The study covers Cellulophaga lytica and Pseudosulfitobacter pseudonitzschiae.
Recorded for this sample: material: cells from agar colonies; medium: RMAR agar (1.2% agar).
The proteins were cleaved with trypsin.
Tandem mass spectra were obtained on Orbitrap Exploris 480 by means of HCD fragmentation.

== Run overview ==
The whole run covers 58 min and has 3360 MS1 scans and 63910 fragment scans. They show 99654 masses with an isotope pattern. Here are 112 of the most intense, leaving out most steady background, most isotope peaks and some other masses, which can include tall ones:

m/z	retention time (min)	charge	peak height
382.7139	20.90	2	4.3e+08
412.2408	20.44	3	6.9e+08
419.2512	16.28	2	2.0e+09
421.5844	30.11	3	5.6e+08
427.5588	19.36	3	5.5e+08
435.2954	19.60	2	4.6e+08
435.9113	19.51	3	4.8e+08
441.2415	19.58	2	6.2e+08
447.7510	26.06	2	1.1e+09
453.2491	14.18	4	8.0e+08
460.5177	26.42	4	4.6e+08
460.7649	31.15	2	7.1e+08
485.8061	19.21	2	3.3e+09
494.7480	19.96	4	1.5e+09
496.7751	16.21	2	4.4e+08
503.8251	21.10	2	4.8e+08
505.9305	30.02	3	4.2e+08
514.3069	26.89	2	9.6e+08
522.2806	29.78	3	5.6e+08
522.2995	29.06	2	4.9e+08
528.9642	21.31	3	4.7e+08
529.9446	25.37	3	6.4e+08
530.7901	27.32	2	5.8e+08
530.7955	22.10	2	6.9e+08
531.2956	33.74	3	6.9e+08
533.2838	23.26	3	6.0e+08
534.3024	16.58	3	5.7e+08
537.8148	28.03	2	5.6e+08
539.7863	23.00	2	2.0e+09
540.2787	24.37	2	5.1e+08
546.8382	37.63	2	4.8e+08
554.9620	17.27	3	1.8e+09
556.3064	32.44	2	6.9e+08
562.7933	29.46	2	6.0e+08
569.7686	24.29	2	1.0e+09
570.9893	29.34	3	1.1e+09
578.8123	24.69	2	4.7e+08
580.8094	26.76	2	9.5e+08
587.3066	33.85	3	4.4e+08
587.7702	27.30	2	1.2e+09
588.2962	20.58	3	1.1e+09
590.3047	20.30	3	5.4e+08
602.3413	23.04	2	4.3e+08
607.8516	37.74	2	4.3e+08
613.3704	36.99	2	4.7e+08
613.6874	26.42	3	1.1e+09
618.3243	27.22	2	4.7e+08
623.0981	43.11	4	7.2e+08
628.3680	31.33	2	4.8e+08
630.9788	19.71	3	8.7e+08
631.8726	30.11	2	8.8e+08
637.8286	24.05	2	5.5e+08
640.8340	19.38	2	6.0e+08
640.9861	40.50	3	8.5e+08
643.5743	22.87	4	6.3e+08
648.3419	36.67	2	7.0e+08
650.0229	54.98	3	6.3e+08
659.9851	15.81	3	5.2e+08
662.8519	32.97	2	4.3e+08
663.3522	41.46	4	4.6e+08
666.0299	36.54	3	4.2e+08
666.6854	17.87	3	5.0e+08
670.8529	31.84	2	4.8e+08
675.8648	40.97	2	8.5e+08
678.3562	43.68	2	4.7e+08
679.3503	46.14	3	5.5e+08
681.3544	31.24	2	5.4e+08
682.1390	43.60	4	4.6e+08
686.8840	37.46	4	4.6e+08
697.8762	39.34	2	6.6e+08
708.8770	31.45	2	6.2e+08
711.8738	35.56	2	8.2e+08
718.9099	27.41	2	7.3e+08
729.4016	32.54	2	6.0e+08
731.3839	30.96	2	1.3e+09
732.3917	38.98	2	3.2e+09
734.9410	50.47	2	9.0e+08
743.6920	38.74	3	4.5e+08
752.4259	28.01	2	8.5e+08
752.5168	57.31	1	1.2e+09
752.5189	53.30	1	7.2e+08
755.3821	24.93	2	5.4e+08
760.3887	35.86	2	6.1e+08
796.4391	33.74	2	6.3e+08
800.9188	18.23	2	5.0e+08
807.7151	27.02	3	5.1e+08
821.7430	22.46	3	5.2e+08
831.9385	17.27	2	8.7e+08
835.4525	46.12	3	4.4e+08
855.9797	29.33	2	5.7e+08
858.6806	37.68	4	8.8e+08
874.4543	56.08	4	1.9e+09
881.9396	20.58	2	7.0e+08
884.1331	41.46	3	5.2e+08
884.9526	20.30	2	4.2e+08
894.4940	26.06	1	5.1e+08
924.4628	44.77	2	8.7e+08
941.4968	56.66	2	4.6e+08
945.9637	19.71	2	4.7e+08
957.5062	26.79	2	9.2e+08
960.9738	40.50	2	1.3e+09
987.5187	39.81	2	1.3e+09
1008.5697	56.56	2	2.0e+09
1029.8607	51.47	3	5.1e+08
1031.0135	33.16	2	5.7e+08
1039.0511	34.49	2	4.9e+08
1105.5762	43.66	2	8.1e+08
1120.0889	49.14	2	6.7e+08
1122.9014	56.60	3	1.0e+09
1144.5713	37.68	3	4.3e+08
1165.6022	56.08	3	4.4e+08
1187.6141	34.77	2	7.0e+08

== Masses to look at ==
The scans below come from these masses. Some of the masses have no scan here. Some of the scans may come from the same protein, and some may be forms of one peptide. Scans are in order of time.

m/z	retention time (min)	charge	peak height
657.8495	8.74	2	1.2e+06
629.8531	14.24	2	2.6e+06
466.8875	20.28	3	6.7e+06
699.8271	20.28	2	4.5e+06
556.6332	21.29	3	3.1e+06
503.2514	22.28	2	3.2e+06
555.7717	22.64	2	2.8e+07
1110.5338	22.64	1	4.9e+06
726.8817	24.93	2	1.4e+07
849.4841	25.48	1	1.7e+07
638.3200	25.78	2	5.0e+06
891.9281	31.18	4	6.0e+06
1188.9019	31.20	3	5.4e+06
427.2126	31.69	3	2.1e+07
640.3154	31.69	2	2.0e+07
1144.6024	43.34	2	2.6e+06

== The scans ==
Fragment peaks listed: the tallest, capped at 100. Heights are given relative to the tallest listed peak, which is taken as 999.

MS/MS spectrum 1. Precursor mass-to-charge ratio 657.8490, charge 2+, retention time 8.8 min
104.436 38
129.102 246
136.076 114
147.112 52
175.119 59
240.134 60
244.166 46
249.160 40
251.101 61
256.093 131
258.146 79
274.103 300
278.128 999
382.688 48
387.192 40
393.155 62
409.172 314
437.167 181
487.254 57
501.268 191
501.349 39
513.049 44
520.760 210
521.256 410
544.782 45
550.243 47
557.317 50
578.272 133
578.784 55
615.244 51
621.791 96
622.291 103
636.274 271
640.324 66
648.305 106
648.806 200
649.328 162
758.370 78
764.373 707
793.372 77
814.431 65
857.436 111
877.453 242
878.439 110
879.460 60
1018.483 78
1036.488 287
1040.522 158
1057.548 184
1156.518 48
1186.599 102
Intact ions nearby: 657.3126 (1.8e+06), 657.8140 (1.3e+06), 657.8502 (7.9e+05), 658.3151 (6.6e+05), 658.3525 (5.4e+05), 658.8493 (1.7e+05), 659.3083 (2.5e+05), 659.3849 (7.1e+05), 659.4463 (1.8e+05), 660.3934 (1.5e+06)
What each peak is:
147.112	y1
501.268	y4
758.370	y6
857.436	y7
1057.548	y9
1186.599	y10
258.146	b2
814.431	b7
1040.522	b9
520.760	b9 2+
129.102	y1-H2O
387.192	y3-NH3
240.134	b2-H2O
649.328	precursor-NH3 2+
Likeliest peptide: KETVVQEPEQK (0.99)
Protein: Branched-chain amino acid aminotransferase (Celly_0336, F0RHR2)

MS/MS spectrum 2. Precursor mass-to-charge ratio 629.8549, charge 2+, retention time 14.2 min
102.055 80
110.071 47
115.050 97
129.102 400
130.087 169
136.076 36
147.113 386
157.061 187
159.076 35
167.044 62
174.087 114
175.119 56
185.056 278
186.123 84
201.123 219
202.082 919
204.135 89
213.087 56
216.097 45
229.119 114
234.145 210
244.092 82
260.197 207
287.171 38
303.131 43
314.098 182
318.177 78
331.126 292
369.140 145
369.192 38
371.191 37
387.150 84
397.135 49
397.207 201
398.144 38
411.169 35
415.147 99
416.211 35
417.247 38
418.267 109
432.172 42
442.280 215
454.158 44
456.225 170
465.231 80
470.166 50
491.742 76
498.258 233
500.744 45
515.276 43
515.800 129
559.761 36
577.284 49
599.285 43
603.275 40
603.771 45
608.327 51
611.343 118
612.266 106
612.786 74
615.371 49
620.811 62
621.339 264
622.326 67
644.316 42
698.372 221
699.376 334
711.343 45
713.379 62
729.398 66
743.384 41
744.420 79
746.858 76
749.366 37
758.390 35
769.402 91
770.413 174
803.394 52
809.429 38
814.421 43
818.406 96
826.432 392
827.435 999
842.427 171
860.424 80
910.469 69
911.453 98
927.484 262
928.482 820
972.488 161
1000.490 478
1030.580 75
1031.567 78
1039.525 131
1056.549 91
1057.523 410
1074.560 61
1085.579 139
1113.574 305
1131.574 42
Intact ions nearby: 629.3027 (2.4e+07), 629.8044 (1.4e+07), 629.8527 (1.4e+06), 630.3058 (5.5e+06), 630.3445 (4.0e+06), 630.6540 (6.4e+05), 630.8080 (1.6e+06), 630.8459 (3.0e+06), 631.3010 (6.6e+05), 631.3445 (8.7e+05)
What each peak is:
147.113	y1
204.135	y2
318.177	y3
417.247	y4
615.371	y6
744.420	y7
1030.580	y10
515.800	y10 2+
229.119	b2
515.276	b5
644.316	b6
743.384	b7
129.102	y1-H2O
130.087	y1-NH3
186.123	y2-H2O
498.258	b5-NH3
201.123	a2
621.339	precursor-NH3 2+
102.055	E immonium
Likeliest peptide: DITGKEVVVNGK (0.90)
Protein: Branched-chain amino acid aminotransferase (Celly_0336, F0RHR2)
Further peaks fit a co-eluting peptide: SNETGASLTYSK (2+, m/z 629.30): b2 202.082, y2 234.145, b3 331.126, y3 397.207, b4 432.172, y6 698.372, y7 769.402, y8 826.432

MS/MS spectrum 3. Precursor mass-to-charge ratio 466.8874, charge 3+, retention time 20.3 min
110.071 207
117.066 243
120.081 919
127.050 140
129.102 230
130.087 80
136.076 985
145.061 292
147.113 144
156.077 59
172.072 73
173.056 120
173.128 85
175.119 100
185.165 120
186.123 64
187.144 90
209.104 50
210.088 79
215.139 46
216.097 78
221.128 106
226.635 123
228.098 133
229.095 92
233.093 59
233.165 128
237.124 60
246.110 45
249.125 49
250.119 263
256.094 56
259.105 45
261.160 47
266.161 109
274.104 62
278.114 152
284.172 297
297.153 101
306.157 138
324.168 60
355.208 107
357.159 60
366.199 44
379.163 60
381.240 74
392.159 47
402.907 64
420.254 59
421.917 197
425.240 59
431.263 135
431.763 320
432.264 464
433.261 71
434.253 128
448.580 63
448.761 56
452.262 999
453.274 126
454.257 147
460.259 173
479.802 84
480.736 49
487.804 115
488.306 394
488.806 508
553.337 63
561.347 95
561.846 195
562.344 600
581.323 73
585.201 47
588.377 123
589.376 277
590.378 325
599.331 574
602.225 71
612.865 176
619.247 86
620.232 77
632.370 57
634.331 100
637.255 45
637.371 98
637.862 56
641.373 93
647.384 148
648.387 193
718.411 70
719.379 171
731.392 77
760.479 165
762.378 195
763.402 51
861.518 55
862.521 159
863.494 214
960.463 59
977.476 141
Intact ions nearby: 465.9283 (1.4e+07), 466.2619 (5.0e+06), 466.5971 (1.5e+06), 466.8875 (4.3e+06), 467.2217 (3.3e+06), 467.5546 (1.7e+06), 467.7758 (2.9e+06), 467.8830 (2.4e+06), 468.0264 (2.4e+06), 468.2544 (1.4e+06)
What each peak is:
147.113	y1
284.172	y2
355.208	y3
452.262	y4
226.635	y4 2+
599.331	y5
977.476	y8
145.061	b2
259.105	b3
637.255	b6
129.102	y1-H2O
130.087	y1-NH3
266.161	y2-H2O
434.253	y4-H2O
960.463	y8-NH3
480.736	y8-NH3 2+
127.050	b2-H2O
619.247	b6-H2O
620.232	b6-NH3
117.066	a2
306.157	PAH internal
379.163	YNT internal
392.159	NYN internal
110.071	H immonium
120.081	F immonium
136.076	Y immonium
Likeliest peptide: GSNYNTYFPAHK (0.99)
Protein: Calcineurin-like phosphoesterase domain-containing protein (Celly_1286, F0RGT5)

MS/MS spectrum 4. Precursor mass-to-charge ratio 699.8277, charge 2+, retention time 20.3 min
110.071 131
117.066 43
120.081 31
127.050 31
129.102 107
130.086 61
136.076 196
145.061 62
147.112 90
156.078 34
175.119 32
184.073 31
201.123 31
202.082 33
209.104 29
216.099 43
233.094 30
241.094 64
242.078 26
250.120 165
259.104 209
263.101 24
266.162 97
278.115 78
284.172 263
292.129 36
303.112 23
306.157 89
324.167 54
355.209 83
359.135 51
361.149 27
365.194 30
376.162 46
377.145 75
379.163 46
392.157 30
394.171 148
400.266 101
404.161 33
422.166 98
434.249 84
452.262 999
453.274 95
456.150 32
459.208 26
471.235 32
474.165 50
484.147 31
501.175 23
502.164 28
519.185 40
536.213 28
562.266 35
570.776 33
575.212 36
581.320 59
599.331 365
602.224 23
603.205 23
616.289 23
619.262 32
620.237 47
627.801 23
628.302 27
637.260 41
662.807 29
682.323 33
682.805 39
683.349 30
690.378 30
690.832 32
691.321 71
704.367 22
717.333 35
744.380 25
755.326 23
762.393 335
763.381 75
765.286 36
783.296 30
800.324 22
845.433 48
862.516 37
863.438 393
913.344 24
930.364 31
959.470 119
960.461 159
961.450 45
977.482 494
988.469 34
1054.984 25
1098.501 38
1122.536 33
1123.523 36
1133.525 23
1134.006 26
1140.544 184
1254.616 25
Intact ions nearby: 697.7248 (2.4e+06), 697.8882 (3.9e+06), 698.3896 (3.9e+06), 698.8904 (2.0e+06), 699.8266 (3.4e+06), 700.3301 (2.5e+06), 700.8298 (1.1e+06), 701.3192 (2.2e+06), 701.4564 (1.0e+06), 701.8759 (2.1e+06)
Same neutral mass as scan 3, at another charge and at about the same time. Recurring here: that scan's b3, b6, y1, y2, y3, y4, y5 and y8.
What each peak is:
147.112	y1
284.172	y2
355.209	y3
452.262	y4
599.331	y5
762.393	y6
863.438	y7
977.482	y8
1140.544	y9
570.776	y9 2+
627.801	y10 2+
145.061	b2
259.104	b3
422.166	b4
536.213	b5
637.260	b6
800.324	b7
129.102	y1-H2O
130.086	y1-NH3
266.162	y2-H2O
434.249	y4-H2O
845.433	y7-H2O
959.470	y8-H2O
960.461	y8-NH3
1122.536	y9-H2O
1123.523	y9-NH3
562.266	y9-NH3 2+
662.807	y11-NH3 2+
127.050	b2-H2O
241.094	b3-H2O
242.078	b3-NH3
404.161	b4-H2O
519.185	b5-NH3
620.237	b6-NH3
783.296	b7-NH3
930.364	b8-NH3
117.066	a2
394.171	a4
690.832	precursor-H2O 2+
691.321	precursor-NH3 2+
184.073	SN-H2O internal
202.082	SN internal
209.104	AH internal
216.099	NT internal
250.120	NY-CO internal
278.115	NY internal
306.157	PAH internal
361.149	YNT-H2O internal
379.163	YNT internal
392.157	NYN internal
110.071	H immonium
120.081	F immonium
136.076	Y immonium
628.302	y10 2+ iso1
Likeliest peptide: GSNYNTYFPAHK (0.99)
Protein: Calcineurin-like phosphoesterase domain-containing protein (Celly_1286, F0RGT5)

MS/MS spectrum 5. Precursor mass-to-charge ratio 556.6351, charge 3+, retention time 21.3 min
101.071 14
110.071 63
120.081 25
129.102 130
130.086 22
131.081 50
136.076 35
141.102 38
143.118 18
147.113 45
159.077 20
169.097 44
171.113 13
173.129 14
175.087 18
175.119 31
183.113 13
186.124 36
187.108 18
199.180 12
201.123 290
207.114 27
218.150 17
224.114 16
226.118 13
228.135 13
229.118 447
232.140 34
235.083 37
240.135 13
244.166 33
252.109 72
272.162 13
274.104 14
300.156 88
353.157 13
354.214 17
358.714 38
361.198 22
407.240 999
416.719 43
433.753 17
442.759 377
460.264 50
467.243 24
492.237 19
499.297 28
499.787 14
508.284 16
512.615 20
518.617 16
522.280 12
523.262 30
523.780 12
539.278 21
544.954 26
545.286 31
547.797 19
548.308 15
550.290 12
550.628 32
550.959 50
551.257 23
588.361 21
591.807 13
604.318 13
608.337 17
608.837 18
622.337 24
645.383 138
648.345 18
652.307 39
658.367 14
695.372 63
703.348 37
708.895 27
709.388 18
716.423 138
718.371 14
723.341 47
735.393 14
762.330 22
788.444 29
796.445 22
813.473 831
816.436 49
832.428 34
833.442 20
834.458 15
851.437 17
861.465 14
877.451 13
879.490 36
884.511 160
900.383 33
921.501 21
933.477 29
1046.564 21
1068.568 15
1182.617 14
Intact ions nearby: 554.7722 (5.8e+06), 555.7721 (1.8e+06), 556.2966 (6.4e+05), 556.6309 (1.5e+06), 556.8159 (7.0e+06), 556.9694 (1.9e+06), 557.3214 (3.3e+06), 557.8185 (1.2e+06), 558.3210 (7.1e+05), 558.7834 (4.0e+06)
What each peak is:
147.113	y1
218.150	y2
608.337	y5
695.372	y6
832.428	y7
416.719	y7 2+
933.477	y8
467.243	y8 2+
1046.564	y9
523.780	y9 2+
608.837	y11 2+
658.367	y12 2+
708.895	y13 2+
518.617	y14 3+
252.109	b2
353.157	b3
523.262	b5
622.337	b6
129.102	y1-H2O
130.086	y1-NH3
201.123	y2-NH3
235.083	b2-NH3
604.318	b6-H2O
224.114	a2
550.628	precursor-H2O 3+
550.959	precursor-NH3 3+
110.071	H immonium
136.076	Y immonium
Likeliest peptide: NHTVAVLTHSYLNAK (0.99)
Protein: Calcineurin-like phosphoesterase domain-containing protein (Celly_1286, F0RGT5)
Further peaks fit a co-eluting peptide: DLAPAGKVWR (2+, m/z 556.82): y1 175.119, b2 229.118, b3 300.156, y2 361.198, y3 460.264, y4 588.361, y5 645.383, y6 716.423, y7 813.473, y8 884.511

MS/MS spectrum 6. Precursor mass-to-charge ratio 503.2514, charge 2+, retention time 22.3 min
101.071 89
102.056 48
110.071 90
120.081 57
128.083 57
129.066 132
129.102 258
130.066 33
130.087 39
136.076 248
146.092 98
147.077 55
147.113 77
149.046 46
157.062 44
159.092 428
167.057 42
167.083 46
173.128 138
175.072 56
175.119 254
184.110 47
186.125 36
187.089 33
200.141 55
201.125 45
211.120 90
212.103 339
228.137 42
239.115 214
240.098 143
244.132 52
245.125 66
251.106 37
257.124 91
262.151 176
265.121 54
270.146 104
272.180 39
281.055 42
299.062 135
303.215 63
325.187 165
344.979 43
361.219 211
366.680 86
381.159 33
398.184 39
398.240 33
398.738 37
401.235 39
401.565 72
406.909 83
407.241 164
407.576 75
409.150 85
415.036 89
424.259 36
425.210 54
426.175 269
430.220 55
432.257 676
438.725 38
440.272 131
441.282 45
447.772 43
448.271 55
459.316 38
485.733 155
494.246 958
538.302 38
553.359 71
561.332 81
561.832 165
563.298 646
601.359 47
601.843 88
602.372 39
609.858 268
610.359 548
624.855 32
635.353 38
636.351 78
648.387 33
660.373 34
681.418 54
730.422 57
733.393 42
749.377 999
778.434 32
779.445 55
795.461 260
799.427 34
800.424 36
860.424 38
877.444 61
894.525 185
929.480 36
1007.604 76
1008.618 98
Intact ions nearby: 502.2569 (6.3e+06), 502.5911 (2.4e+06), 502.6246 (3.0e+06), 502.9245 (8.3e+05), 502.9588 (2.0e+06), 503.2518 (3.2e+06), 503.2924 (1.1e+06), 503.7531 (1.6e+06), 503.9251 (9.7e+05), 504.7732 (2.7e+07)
What each peak is:
175.119	y1
262.151	y2
361.219	y3
432.257	y4
563.298	y5
749.377	y6
877.444	y7
257.124	b2
245.125	y2-NH3
366.680	y6-NH3 2+
430.220	y7-H2O 2+
239.115	b2-H2O
240.098	b2-NH3
426.175	b3-NH3
101.071	a1
494.246	precursor-H2O 2+
159.092	W immonium
Likeliest peptide: QQWMAVSR (0.99)
Protein: Calcineurin-like phosphoesterase domain-containing protein (Celly_1286, F0RGT5)
Further peaks fit a co-eluting peptide: SSIPNLVNQIHKR (3+, m/z 502.62): b2 175.072, y2 303.215, y3 440.272, y4 553.359, y5 681.418, y6 795.461, y7 894.525

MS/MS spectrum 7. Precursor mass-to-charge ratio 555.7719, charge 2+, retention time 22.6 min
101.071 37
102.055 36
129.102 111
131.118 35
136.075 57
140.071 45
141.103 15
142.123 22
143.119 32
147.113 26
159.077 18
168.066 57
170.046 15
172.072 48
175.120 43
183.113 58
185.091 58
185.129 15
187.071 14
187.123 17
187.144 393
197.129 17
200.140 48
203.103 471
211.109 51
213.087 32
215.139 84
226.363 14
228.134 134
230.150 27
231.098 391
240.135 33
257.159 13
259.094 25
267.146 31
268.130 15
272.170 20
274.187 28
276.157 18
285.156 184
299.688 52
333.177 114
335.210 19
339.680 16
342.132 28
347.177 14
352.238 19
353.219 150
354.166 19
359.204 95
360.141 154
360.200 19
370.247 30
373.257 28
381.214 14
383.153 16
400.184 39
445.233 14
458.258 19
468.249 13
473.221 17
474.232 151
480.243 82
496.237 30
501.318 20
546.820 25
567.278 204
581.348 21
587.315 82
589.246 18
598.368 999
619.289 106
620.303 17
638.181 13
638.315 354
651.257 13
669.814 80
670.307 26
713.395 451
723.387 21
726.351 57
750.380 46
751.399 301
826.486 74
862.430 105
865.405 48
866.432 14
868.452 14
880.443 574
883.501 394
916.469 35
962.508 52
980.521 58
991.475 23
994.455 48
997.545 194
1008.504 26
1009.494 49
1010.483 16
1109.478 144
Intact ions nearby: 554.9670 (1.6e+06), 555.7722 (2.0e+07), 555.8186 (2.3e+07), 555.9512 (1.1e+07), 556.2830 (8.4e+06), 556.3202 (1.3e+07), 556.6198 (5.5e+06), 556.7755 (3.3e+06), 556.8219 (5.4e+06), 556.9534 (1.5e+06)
What each peak is:
147.113	y1
276.157	y2
333.177	y3
480.243	y4
567.278	y5
638.315	y6
751.399	y7
880.443	y8
1009.494	y9
231.098	b2
360.141	b3
473.221	b4
129.102	y1-H2O
620.303	y6-H2O
862.430	y8-H2O
991.475	y9-H2O
496.237	y9-H2O 2+
213.087	b2-H2O
342.132	b3-H2O
203.103	a2
445.233	a4
102.055	E immonium
Likeliest peptide: TEELASFGEK (0.99)
Protein: Branched-chain amino acid aminotransferase (Celly_0336, F0RHR2)
Further peaks fit a co-eluting peptide: TIITKDEDYIDSPR (3+, m/z 555.95): y1 175.120, b2 215.139, y2 272.170, y3 359.204, y4 474.232, y5 587.315, y6 750.380, y7 865.405, b8 916.469, y8 994.455, y9 1109.478

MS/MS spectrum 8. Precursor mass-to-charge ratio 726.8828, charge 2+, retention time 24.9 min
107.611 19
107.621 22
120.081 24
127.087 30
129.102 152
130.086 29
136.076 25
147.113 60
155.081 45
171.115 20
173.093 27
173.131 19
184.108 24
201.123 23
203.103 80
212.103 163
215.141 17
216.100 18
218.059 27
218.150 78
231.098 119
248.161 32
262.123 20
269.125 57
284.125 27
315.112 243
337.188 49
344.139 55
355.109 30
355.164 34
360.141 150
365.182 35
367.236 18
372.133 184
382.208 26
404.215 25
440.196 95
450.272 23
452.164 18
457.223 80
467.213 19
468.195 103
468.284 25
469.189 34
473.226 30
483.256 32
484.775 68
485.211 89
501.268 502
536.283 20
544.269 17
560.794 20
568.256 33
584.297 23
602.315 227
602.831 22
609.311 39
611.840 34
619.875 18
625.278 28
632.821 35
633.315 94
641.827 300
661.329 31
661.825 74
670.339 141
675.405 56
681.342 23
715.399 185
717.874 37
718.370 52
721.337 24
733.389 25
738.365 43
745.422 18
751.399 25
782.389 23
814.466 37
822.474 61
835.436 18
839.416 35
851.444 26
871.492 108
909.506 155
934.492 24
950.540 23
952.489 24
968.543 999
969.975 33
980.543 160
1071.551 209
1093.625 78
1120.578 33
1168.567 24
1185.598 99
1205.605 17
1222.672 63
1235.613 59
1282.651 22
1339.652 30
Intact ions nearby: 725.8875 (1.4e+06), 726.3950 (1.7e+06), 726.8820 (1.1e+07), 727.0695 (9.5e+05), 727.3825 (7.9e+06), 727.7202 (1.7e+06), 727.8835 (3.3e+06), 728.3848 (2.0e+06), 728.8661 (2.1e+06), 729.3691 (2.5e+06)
Compared with scan 7, the neutral mass is about 342.22 Da heavier. The peaks in common include scan 7's b2, b3, b4 and y1. Moved by the same mass: that scan's y3 to 675.405 (y6 here), y4 to 822.474 (y7 here), y5 to 909.506 (y8 here), y6 to 980.543 (y9 here), y7 to 1093.625 (y10 here).
What each peak is:
147.113	y1
248.161	y2
675.405	y6
822.474	y7
909.506	y8
980.543	y9
1093.625	y10
1222.672	y11
611.840	y11 2+
231.098	b2
360.141	b3
473.226	b4
1205.605	b11
129.102	y1-H2O
130.086	y1-NH3
602.831	y11-H2O 2+
203.103	a2
717.874	precursor-H2O 2+
718.370	precursor-NH3 2+
120.081	F immonium
Likeliest peptide: TEELASFGEKITK (0.99)
Protein: Branched-chain amino acid aminotransferase (Celly_0336, F0RHR2)

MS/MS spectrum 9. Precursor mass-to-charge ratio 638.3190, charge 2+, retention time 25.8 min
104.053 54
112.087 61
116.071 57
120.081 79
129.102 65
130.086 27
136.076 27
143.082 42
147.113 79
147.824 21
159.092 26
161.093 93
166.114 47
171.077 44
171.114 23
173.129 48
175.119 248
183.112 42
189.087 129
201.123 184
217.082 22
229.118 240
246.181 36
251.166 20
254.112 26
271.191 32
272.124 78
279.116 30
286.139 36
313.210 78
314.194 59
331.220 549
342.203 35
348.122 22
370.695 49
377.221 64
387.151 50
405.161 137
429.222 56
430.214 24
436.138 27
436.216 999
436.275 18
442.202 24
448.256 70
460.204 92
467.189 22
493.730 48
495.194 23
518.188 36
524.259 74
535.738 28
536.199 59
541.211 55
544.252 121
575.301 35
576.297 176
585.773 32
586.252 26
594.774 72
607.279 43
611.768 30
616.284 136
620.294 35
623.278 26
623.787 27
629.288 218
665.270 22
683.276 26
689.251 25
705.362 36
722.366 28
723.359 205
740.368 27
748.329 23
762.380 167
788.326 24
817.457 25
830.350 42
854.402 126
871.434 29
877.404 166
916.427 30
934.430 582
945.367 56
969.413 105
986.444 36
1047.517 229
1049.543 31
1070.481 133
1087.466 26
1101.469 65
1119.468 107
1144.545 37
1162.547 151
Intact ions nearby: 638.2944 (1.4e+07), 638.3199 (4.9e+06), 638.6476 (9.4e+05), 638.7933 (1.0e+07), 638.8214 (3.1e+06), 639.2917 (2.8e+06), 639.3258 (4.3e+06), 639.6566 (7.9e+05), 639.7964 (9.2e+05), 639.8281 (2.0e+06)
What each peak is:
147.113	y1
246.181	y2
377.221	y3
448.256	y4
705.362	y6
762.380	y7
877.404	y8
934.430	y9
1047.517	y10
524.259	y10 2+
1162.547	y11
229.118	b2
342.203	b3
129.102	y1-H2O
130.086	y1-NH3
916.427	y9-H2O
1144.545	y11-H2O
201.123	a2
286.139	DLG internal
430.214	QAMV internal
104.053	M immonium
Likeliest peptide: LDLGDGEQAMVK (0.99)
Protein: Branched-chain amino acid aminotransferase (Celly_0336, F0RHR2)
Further peaks fit a co-eluting peptide: STTDMFFDRR (2+, m/z 638.30): y1 175.119, b2 189.087, y2 331.220, b4 405.161, b5 536.199, b6 683.276, b8 945.367, b9 1101.469

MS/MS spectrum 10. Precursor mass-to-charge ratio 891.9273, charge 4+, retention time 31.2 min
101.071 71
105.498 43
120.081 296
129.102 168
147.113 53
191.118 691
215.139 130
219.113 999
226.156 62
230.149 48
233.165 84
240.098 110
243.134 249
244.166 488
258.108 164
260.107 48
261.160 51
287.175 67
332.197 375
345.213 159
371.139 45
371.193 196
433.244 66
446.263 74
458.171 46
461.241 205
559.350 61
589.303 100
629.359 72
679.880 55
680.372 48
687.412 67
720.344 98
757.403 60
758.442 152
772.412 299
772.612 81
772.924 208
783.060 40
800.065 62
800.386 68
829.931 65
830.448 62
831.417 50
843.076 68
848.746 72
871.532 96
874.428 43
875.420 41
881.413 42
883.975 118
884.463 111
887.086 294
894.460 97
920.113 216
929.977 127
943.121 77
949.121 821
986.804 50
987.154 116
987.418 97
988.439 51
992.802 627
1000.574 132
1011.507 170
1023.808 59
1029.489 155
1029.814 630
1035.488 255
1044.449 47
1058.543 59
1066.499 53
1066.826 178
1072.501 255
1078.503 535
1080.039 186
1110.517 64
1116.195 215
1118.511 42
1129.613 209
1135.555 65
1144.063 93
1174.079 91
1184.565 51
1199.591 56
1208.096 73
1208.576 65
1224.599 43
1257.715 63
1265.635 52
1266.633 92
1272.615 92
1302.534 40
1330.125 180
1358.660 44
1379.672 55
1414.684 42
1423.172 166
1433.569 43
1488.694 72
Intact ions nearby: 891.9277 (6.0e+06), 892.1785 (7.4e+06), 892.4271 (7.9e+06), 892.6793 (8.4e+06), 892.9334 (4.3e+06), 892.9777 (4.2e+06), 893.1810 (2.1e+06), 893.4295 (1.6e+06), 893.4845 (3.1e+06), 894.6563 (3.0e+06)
What each peak is:
147.113	y1
244.166	y2
345.213	y3
446.263	y4
559.350	y5
687.412	y6
758.442	y7
871.532	y8
1000.574	y9
1129.613	y10
1257.715	y11
629.359	y11 2+
679.880	y12 2+
772.412	y15 2+
829.931	y16 2+
894.460	y17 2+
929.977	y18 2+
1011.507	y19 2+
1080.039	y20 2+
1144.063	y21 2+
1208.096	y22 2+
1272.615	y23 2+
848.746	y23 3+
1330.125	y24 2+
887.086	y24 3+
1379.672	y25 2+
920.113	y25 3+
1423.172	y26 2+
949.121	y26 3+
1488.694	y27 2+
992.802	y27 3+
1035.488	y28 3+
1078.503	y29 3+
1116.195	y30 3+
219.113	b2
332.197	b3
461.241	b4
589.303	b5
720.344	b6
129.102	y1-H2O
226.156	y2-H2O
1135.555	y21-NH3 2+
1199.591	y22-NH3 2+
1414.684	y26-NH3 2+
191.118	a2
433.244	a4
215.139	IT internal
230.149	TK internal
233.165	FI-CO internal
240.098	EQ-H2O internal
243.134	IE internal
258.108	EQ internal
260.107	QM internal
261.160	FI internal
371.193	IEQ internal
101.071	Q immonium
120.081	F immonium
Likeliest peptide: AFIEQMSVDEQQHYAEDGGATKEEIAQITTPK (0.99)
Protein: Branched-chain amino acid aminotransferase (Celly_0336, F0RHR2)

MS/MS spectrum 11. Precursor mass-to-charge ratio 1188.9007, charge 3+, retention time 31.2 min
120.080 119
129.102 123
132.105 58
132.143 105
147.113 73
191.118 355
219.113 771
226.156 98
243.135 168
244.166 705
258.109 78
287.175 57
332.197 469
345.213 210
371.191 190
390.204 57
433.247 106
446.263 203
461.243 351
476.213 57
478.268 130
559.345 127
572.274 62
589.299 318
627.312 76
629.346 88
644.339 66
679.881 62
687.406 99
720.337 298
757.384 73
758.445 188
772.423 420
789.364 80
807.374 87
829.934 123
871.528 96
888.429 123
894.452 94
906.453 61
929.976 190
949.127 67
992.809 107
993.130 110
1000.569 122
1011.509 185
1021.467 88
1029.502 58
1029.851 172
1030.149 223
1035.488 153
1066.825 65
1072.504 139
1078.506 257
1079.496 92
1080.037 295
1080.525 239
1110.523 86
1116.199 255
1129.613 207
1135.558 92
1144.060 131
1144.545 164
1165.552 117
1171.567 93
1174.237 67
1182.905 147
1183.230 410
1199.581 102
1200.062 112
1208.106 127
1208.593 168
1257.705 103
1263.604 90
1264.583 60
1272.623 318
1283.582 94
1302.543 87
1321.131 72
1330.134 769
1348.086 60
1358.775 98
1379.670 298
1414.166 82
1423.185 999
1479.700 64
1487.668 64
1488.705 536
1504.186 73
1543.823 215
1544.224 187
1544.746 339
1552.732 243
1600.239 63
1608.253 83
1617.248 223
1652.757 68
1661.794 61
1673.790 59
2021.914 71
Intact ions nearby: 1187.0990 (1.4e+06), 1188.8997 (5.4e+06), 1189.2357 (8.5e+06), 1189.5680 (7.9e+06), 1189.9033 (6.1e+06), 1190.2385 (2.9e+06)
Same neutral mass as scan 10, at another charge and at about the same time. Recurring here: that scan's y22 2+, y23 2+, y24 2+, y25 2+, y26 2+, y27 2+, y29 3+ and y30 3+.
What each peak is:
147.113	y1
244.166	y2
345.213	y3
446.263	y4
559.345	y5
687.406	y6
758.445	y7
871.528	y8
1000.569	y9
1129.613	y10
1257.705	y11
679.881	y12 2+
1543.823	y15
772.423	y15 2+
829.934	y16 2+
894.452	y17 2+
929.976	y18 2+
1011.509	y19 2+
1080.037	y20 2+
1144.060	y21 2+
1208.106	y22 2+
1272.623	y23 2+
1330.134	y24 2+
1379.670	y25 2+
1423.185	y26 2+
1488.705	y27 2+
1552.732	y28 2+
1617.248	y29 2+
1078.506	y29 3+
1673.790	y30 2+
1116.199	y30 3+
219.113	b2
332.197	b3
461.243	b4
589.299	b5
720.337	b6
807.374	b7
906.453	b8
1021.467	b9
129.102	y1-H2O
226.156	y2-H2O
1135.558	y21-NH3 2+
1199.581	y22-NH3 2+
1263.604	y23-H2O 2+
1321.131	y24-H2O 2+
1414.166	y26-H2O 2+
1479.700	y27-H2O 2+
1544.224	y28-NH3 2+
1608.253	y29-H2O 2+
572.274	b5-NH3
789.364	b7-H2O
888.429	b8-H2O
1652.757	b30-NH3 2+
191.118	a2
433.247	a4
1182.905	precursor-H2O 3+
1183.230	precursor-NH3 3+
243.135	IE internal
258.109	EQ internal
371.191	IEQ internal
390.204	FIE internal
120.080	F immonium
Likeliest peptide: AFIEQMSVDEQQHYAEDGGATKEEIAQITTPK (0.99)
Protein: Branched-chain amino acid aminotransferase (Celly_0336, F0RHR2)

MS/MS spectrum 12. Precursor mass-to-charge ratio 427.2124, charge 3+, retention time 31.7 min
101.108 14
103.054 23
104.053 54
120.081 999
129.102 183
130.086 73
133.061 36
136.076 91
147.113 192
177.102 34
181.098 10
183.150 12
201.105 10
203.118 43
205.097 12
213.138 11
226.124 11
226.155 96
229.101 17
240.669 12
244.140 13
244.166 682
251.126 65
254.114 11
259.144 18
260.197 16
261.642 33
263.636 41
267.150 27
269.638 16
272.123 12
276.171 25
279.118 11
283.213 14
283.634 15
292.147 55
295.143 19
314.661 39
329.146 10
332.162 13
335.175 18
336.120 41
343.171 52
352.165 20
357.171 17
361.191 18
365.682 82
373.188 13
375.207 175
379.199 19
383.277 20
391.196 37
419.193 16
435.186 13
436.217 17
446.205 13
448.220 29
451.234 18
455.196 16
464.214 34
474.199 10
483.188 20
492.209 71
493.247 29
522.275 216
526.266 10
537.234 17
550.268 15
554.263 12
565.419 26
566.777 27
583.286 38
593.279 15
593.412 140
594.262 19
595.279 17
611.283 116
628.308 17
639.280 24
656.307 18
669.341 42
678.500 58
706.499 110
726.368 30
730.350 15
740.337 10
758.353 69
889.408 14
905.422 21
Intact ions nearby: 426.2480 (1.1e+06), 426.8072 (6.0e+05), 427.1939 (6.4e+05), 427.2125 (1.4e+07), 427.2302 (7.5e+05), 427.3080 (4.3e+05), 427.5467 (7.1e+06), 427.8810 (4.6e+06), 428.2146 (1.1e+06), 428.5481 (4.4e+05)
What each peak is:
147.113	y1
244.166	y2
375.207	y3
522.275	y4
261.642	y4 2+
669.341	y5
335.175	y5 2+
726.368	y6
566.777	y9 2+
276.171	b2
391.196	b3
554.263	b4
611.283	b5
758.353	b6
905.422	b7
129.102	y1-H2O
130.086	y1-NH3
226.155	y2-H2O
259.144	b2-NH3
373.188	b3-H2O
537.234	b4-NH3
593.279	b5-H2O
594.262	b5-NH3
740.337	b6-H2O
526.266	a4
583.286	a5
177.102	GF-CO internal
201.105	MP-CO internal
205.097	GF internal
229.101	MP internal
267.150	FF-CO internal
279.118	FM internal
295.143	FF internal
336.120	DYG internal
352.165	GFF internal
464.214	KDYG internal
483.188	DYGF internal
101.108	K immonium
104.053	M immonium
120.081	F immonium
136.076	Y immonium
Likeliest peptide: FKDYGFFMPK (0.99)
Protein: Branched-chain amino acid aminotransferase (Celly_0336, F0RHR2)

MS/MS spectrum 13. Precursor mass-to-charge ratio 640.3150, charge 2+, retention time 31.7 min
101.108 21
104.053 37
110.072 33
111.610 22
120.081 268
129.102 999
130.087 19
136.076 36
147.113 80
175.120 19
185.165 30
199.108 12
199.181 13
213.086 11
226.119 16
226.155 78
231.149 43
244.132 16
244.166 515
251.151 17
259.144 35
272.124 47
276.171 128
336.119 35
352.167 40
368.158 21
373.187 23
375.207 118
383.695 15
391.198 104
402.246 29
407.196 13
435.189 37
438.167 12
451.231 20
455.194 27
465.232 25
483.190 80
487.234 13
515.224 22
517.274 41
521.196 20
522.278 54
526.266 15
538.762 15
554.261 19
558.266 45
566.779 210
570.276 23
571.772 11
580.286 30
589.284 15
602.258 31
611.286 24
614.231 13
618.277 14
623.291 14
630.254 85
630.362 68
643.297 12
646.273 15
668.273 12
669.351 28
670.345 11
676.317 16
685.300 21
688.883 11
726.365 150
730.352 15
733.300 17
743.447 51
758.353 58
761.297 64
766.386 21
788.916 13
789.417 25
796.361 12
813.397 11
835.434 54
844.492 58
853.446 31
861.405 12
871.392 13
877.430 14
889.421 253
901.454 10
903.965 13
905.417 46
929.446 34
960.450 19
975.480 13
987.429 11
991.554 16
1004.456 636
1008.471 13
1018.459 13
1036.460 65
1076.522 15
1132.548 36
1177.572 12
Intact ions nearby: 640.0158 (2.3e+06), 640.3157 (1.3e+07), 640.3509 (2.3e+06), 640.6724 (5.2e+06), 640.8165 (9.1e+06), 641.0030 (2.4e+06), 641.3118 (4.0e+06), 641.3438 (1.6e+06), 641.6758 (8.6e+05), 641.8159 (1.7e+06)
Same neutral mass as scan 12, in a different charge state and at about the same time. Recurring here: scan 12's b7, y1, y2, y3, y4, y5, y6 and y9 2+.
What each peak is:
147.113	y1
244.166	y2
375.207	y3
522.278	y4
669.351	y5
726.365	y6
889.421	y7
1004.456	y8
1132.548	y9
566.779	y9 2+
276.171	b2
391.198	b3
554.261	b4
611.286	b5
758.353	b6
905.417	b7
1036.460	b8
129.102	y1-H2O
130.087	y1-NH3
226.155	y2-H2O
987.429	y8-NH3
558.266	y9-NH3 2+
259.144	b2-NH3
373.187	b3-H2O
1018.459	b8-H2O
526.266	a4
730.352	a6
877.430	a7
1008.471	a8
336.119	DYG internal
352.167	GFF internal
368.158	YGF internal
407.196	KDY internal
483.190	DYGF internal
101.108	K immonium
104.053	M immonium
120.081	F immonium
136.076	Y immonium
Likeliest peptide: FKDYGFFMPK (0.99)
Protein: Branched-chain amino acid aminotransferase (Celly_0336, F0RHR2)

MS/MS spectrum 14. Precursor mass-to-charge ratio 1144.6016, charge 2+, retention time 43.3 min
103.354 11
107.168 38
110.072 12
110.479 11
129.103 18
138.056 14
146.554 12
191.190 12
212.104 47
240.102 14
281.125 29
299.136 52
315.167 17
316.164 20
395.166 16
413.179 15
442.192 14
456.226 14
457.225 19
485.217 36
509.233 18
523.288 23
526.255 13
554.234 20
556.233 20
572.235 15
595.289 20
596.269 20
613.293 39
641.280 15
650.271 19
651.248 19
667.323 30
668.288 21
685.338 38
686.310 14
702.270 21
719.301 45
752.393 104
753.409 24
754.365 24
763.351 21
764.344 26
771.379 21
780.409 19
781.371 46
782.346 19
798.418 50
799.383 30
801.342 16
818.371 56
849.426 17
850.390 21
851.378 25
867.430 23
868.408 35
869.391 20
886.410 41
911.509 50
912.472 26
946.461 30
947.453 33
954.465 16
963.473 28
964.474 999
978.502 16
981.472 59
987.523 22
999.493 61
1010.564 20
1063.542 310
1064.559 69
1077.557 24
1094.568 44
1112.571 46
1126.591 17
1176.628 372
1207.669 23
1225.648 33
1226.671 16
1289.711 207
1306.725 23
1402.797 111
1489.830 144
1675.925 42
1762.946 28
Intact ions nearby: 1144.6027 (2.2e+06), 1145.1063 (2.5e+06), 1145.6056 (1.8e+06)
What each peak is:
523.288	y4
752.393	y6
867.430	y7
964.474	y8
1063.542	y9
1176.628	y10
1289.711	y11
1402.797	y12
1489.830	y13
1675.925	y14
1762.946	y15
987.523	y17 2+
315.167	b3
526.255	b5
613.293	b6
799.383	b7
886.410	b8
999.493	b9
1112.571	b10
1225.648	b11
129.103	y1-H2O
850.390	y7-NH3
946.461	y8-H2O
947.453	y8-NH3
509.233	b5-NH3
595.289	b6-H2O
596.269	b6-NH3
781.371	b7-H2O
782.346	b7-NH3
868.408	b8-H2O
869.391	b8-NH3
981.472	b9-H2O
1094.568	b10-H2O
1306.725	b12-H2O
771.379	a7
212.104	NP internal
281.125	SNP-H2O internal
299.136	SNP internal
413.179	SNPN internal
442.192	PDTQ internal
485.217	PNSW internal
556.233	PDTQN internal
719.301	PDTQNY internal
Likeliest peptide: LSNPNSWSLILVPDTQNYVK (0.99)
Protein: Calcineurin-like phosphoesterase domain-containing protein (Celly_1286, F0RGT5)

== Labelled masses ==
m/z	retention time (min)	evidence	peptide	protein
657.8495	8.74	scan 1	KETVVQEPEQK	Branched-chain amino acid aminotransferase (F0RHR2)
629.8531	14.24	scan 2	DITGKEVVVNGK	Branched-chain amino acid aminotransferase (F0RHR2)
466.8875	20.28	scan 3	GSNYNTYFPAHK	Calcineurin-like phosphoesterase domain-containing protein (F0RGT5)
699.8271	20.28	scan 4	GSNYNTYFPAHK	Calcineurin-like phosphoesterase domain-containing protein (F0RGT5)
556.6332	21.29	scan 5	NHTVAVLTHSYLNAK	Calcineurin-like phosphoesterase domain-containing protein (F0RGT5)
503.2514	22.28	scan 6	QQWMAVSR	Calcineurin-like phosphoesterase domain-containing protein (F0RGT5)
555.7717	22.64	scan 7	TEELASFGEK	Branched-chain amino acid aminotransferase (F0RHR2)
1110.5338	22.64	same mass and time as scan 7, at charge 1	TEELASFGEK	Branched-chain amino acid aminotransferase (F0RHR2)
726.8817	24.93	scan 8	TEELASFGEKITK	Branched-chain amino acid aminotransferase (F0RHR2)
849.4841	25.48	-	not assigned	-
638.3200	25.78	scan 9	LDLGDGEQAMVK	Branched-chain amino acid aminotransferase (F0RHR2)
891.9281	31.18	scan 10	AFIEQMSVDEQQHYAEDGGATKEEIAQITTPK	Branched-chain amino acid aminotransferase (F0RHR2)
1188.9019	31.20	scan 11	AFIEQMSVDEQQHYAEDGGATKEEIAQITTPK	Branched-chain amino acid aminotransferase (F0RHR2)
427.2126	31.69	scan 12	FKDYGFFMPK	Branched-chain amino acid aminotransferase (F0RHR2)
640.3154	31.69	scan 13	FKDYGFFMPK	Branched-chain amino acid aminotransferase (F0RHR2)
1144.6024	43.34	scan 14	LSNPNSWSLILVPDTQNYVK	Calcineurin-like phosphoesterase domain-containing protein (F0RGT5)

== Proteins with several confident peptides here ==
- Scans 1, 2, 7, 8, 9, 10, 11, 12 and 13: 7 peptides of Branched-chain amino acid aminotransferase (Celly_0336, F0RHR2). These scans cover residues 22-45 and 88-153 of its 167 residues.
- Scans 3, 4, 5, 6 and 14: 4 peptides of Calcineurin-like phosphoesterase domain-containing protein (Celly_1286, F0RGT5). These scans cover residues 32-51, 104-111, 140-151 and 215-229 of its 359 residues.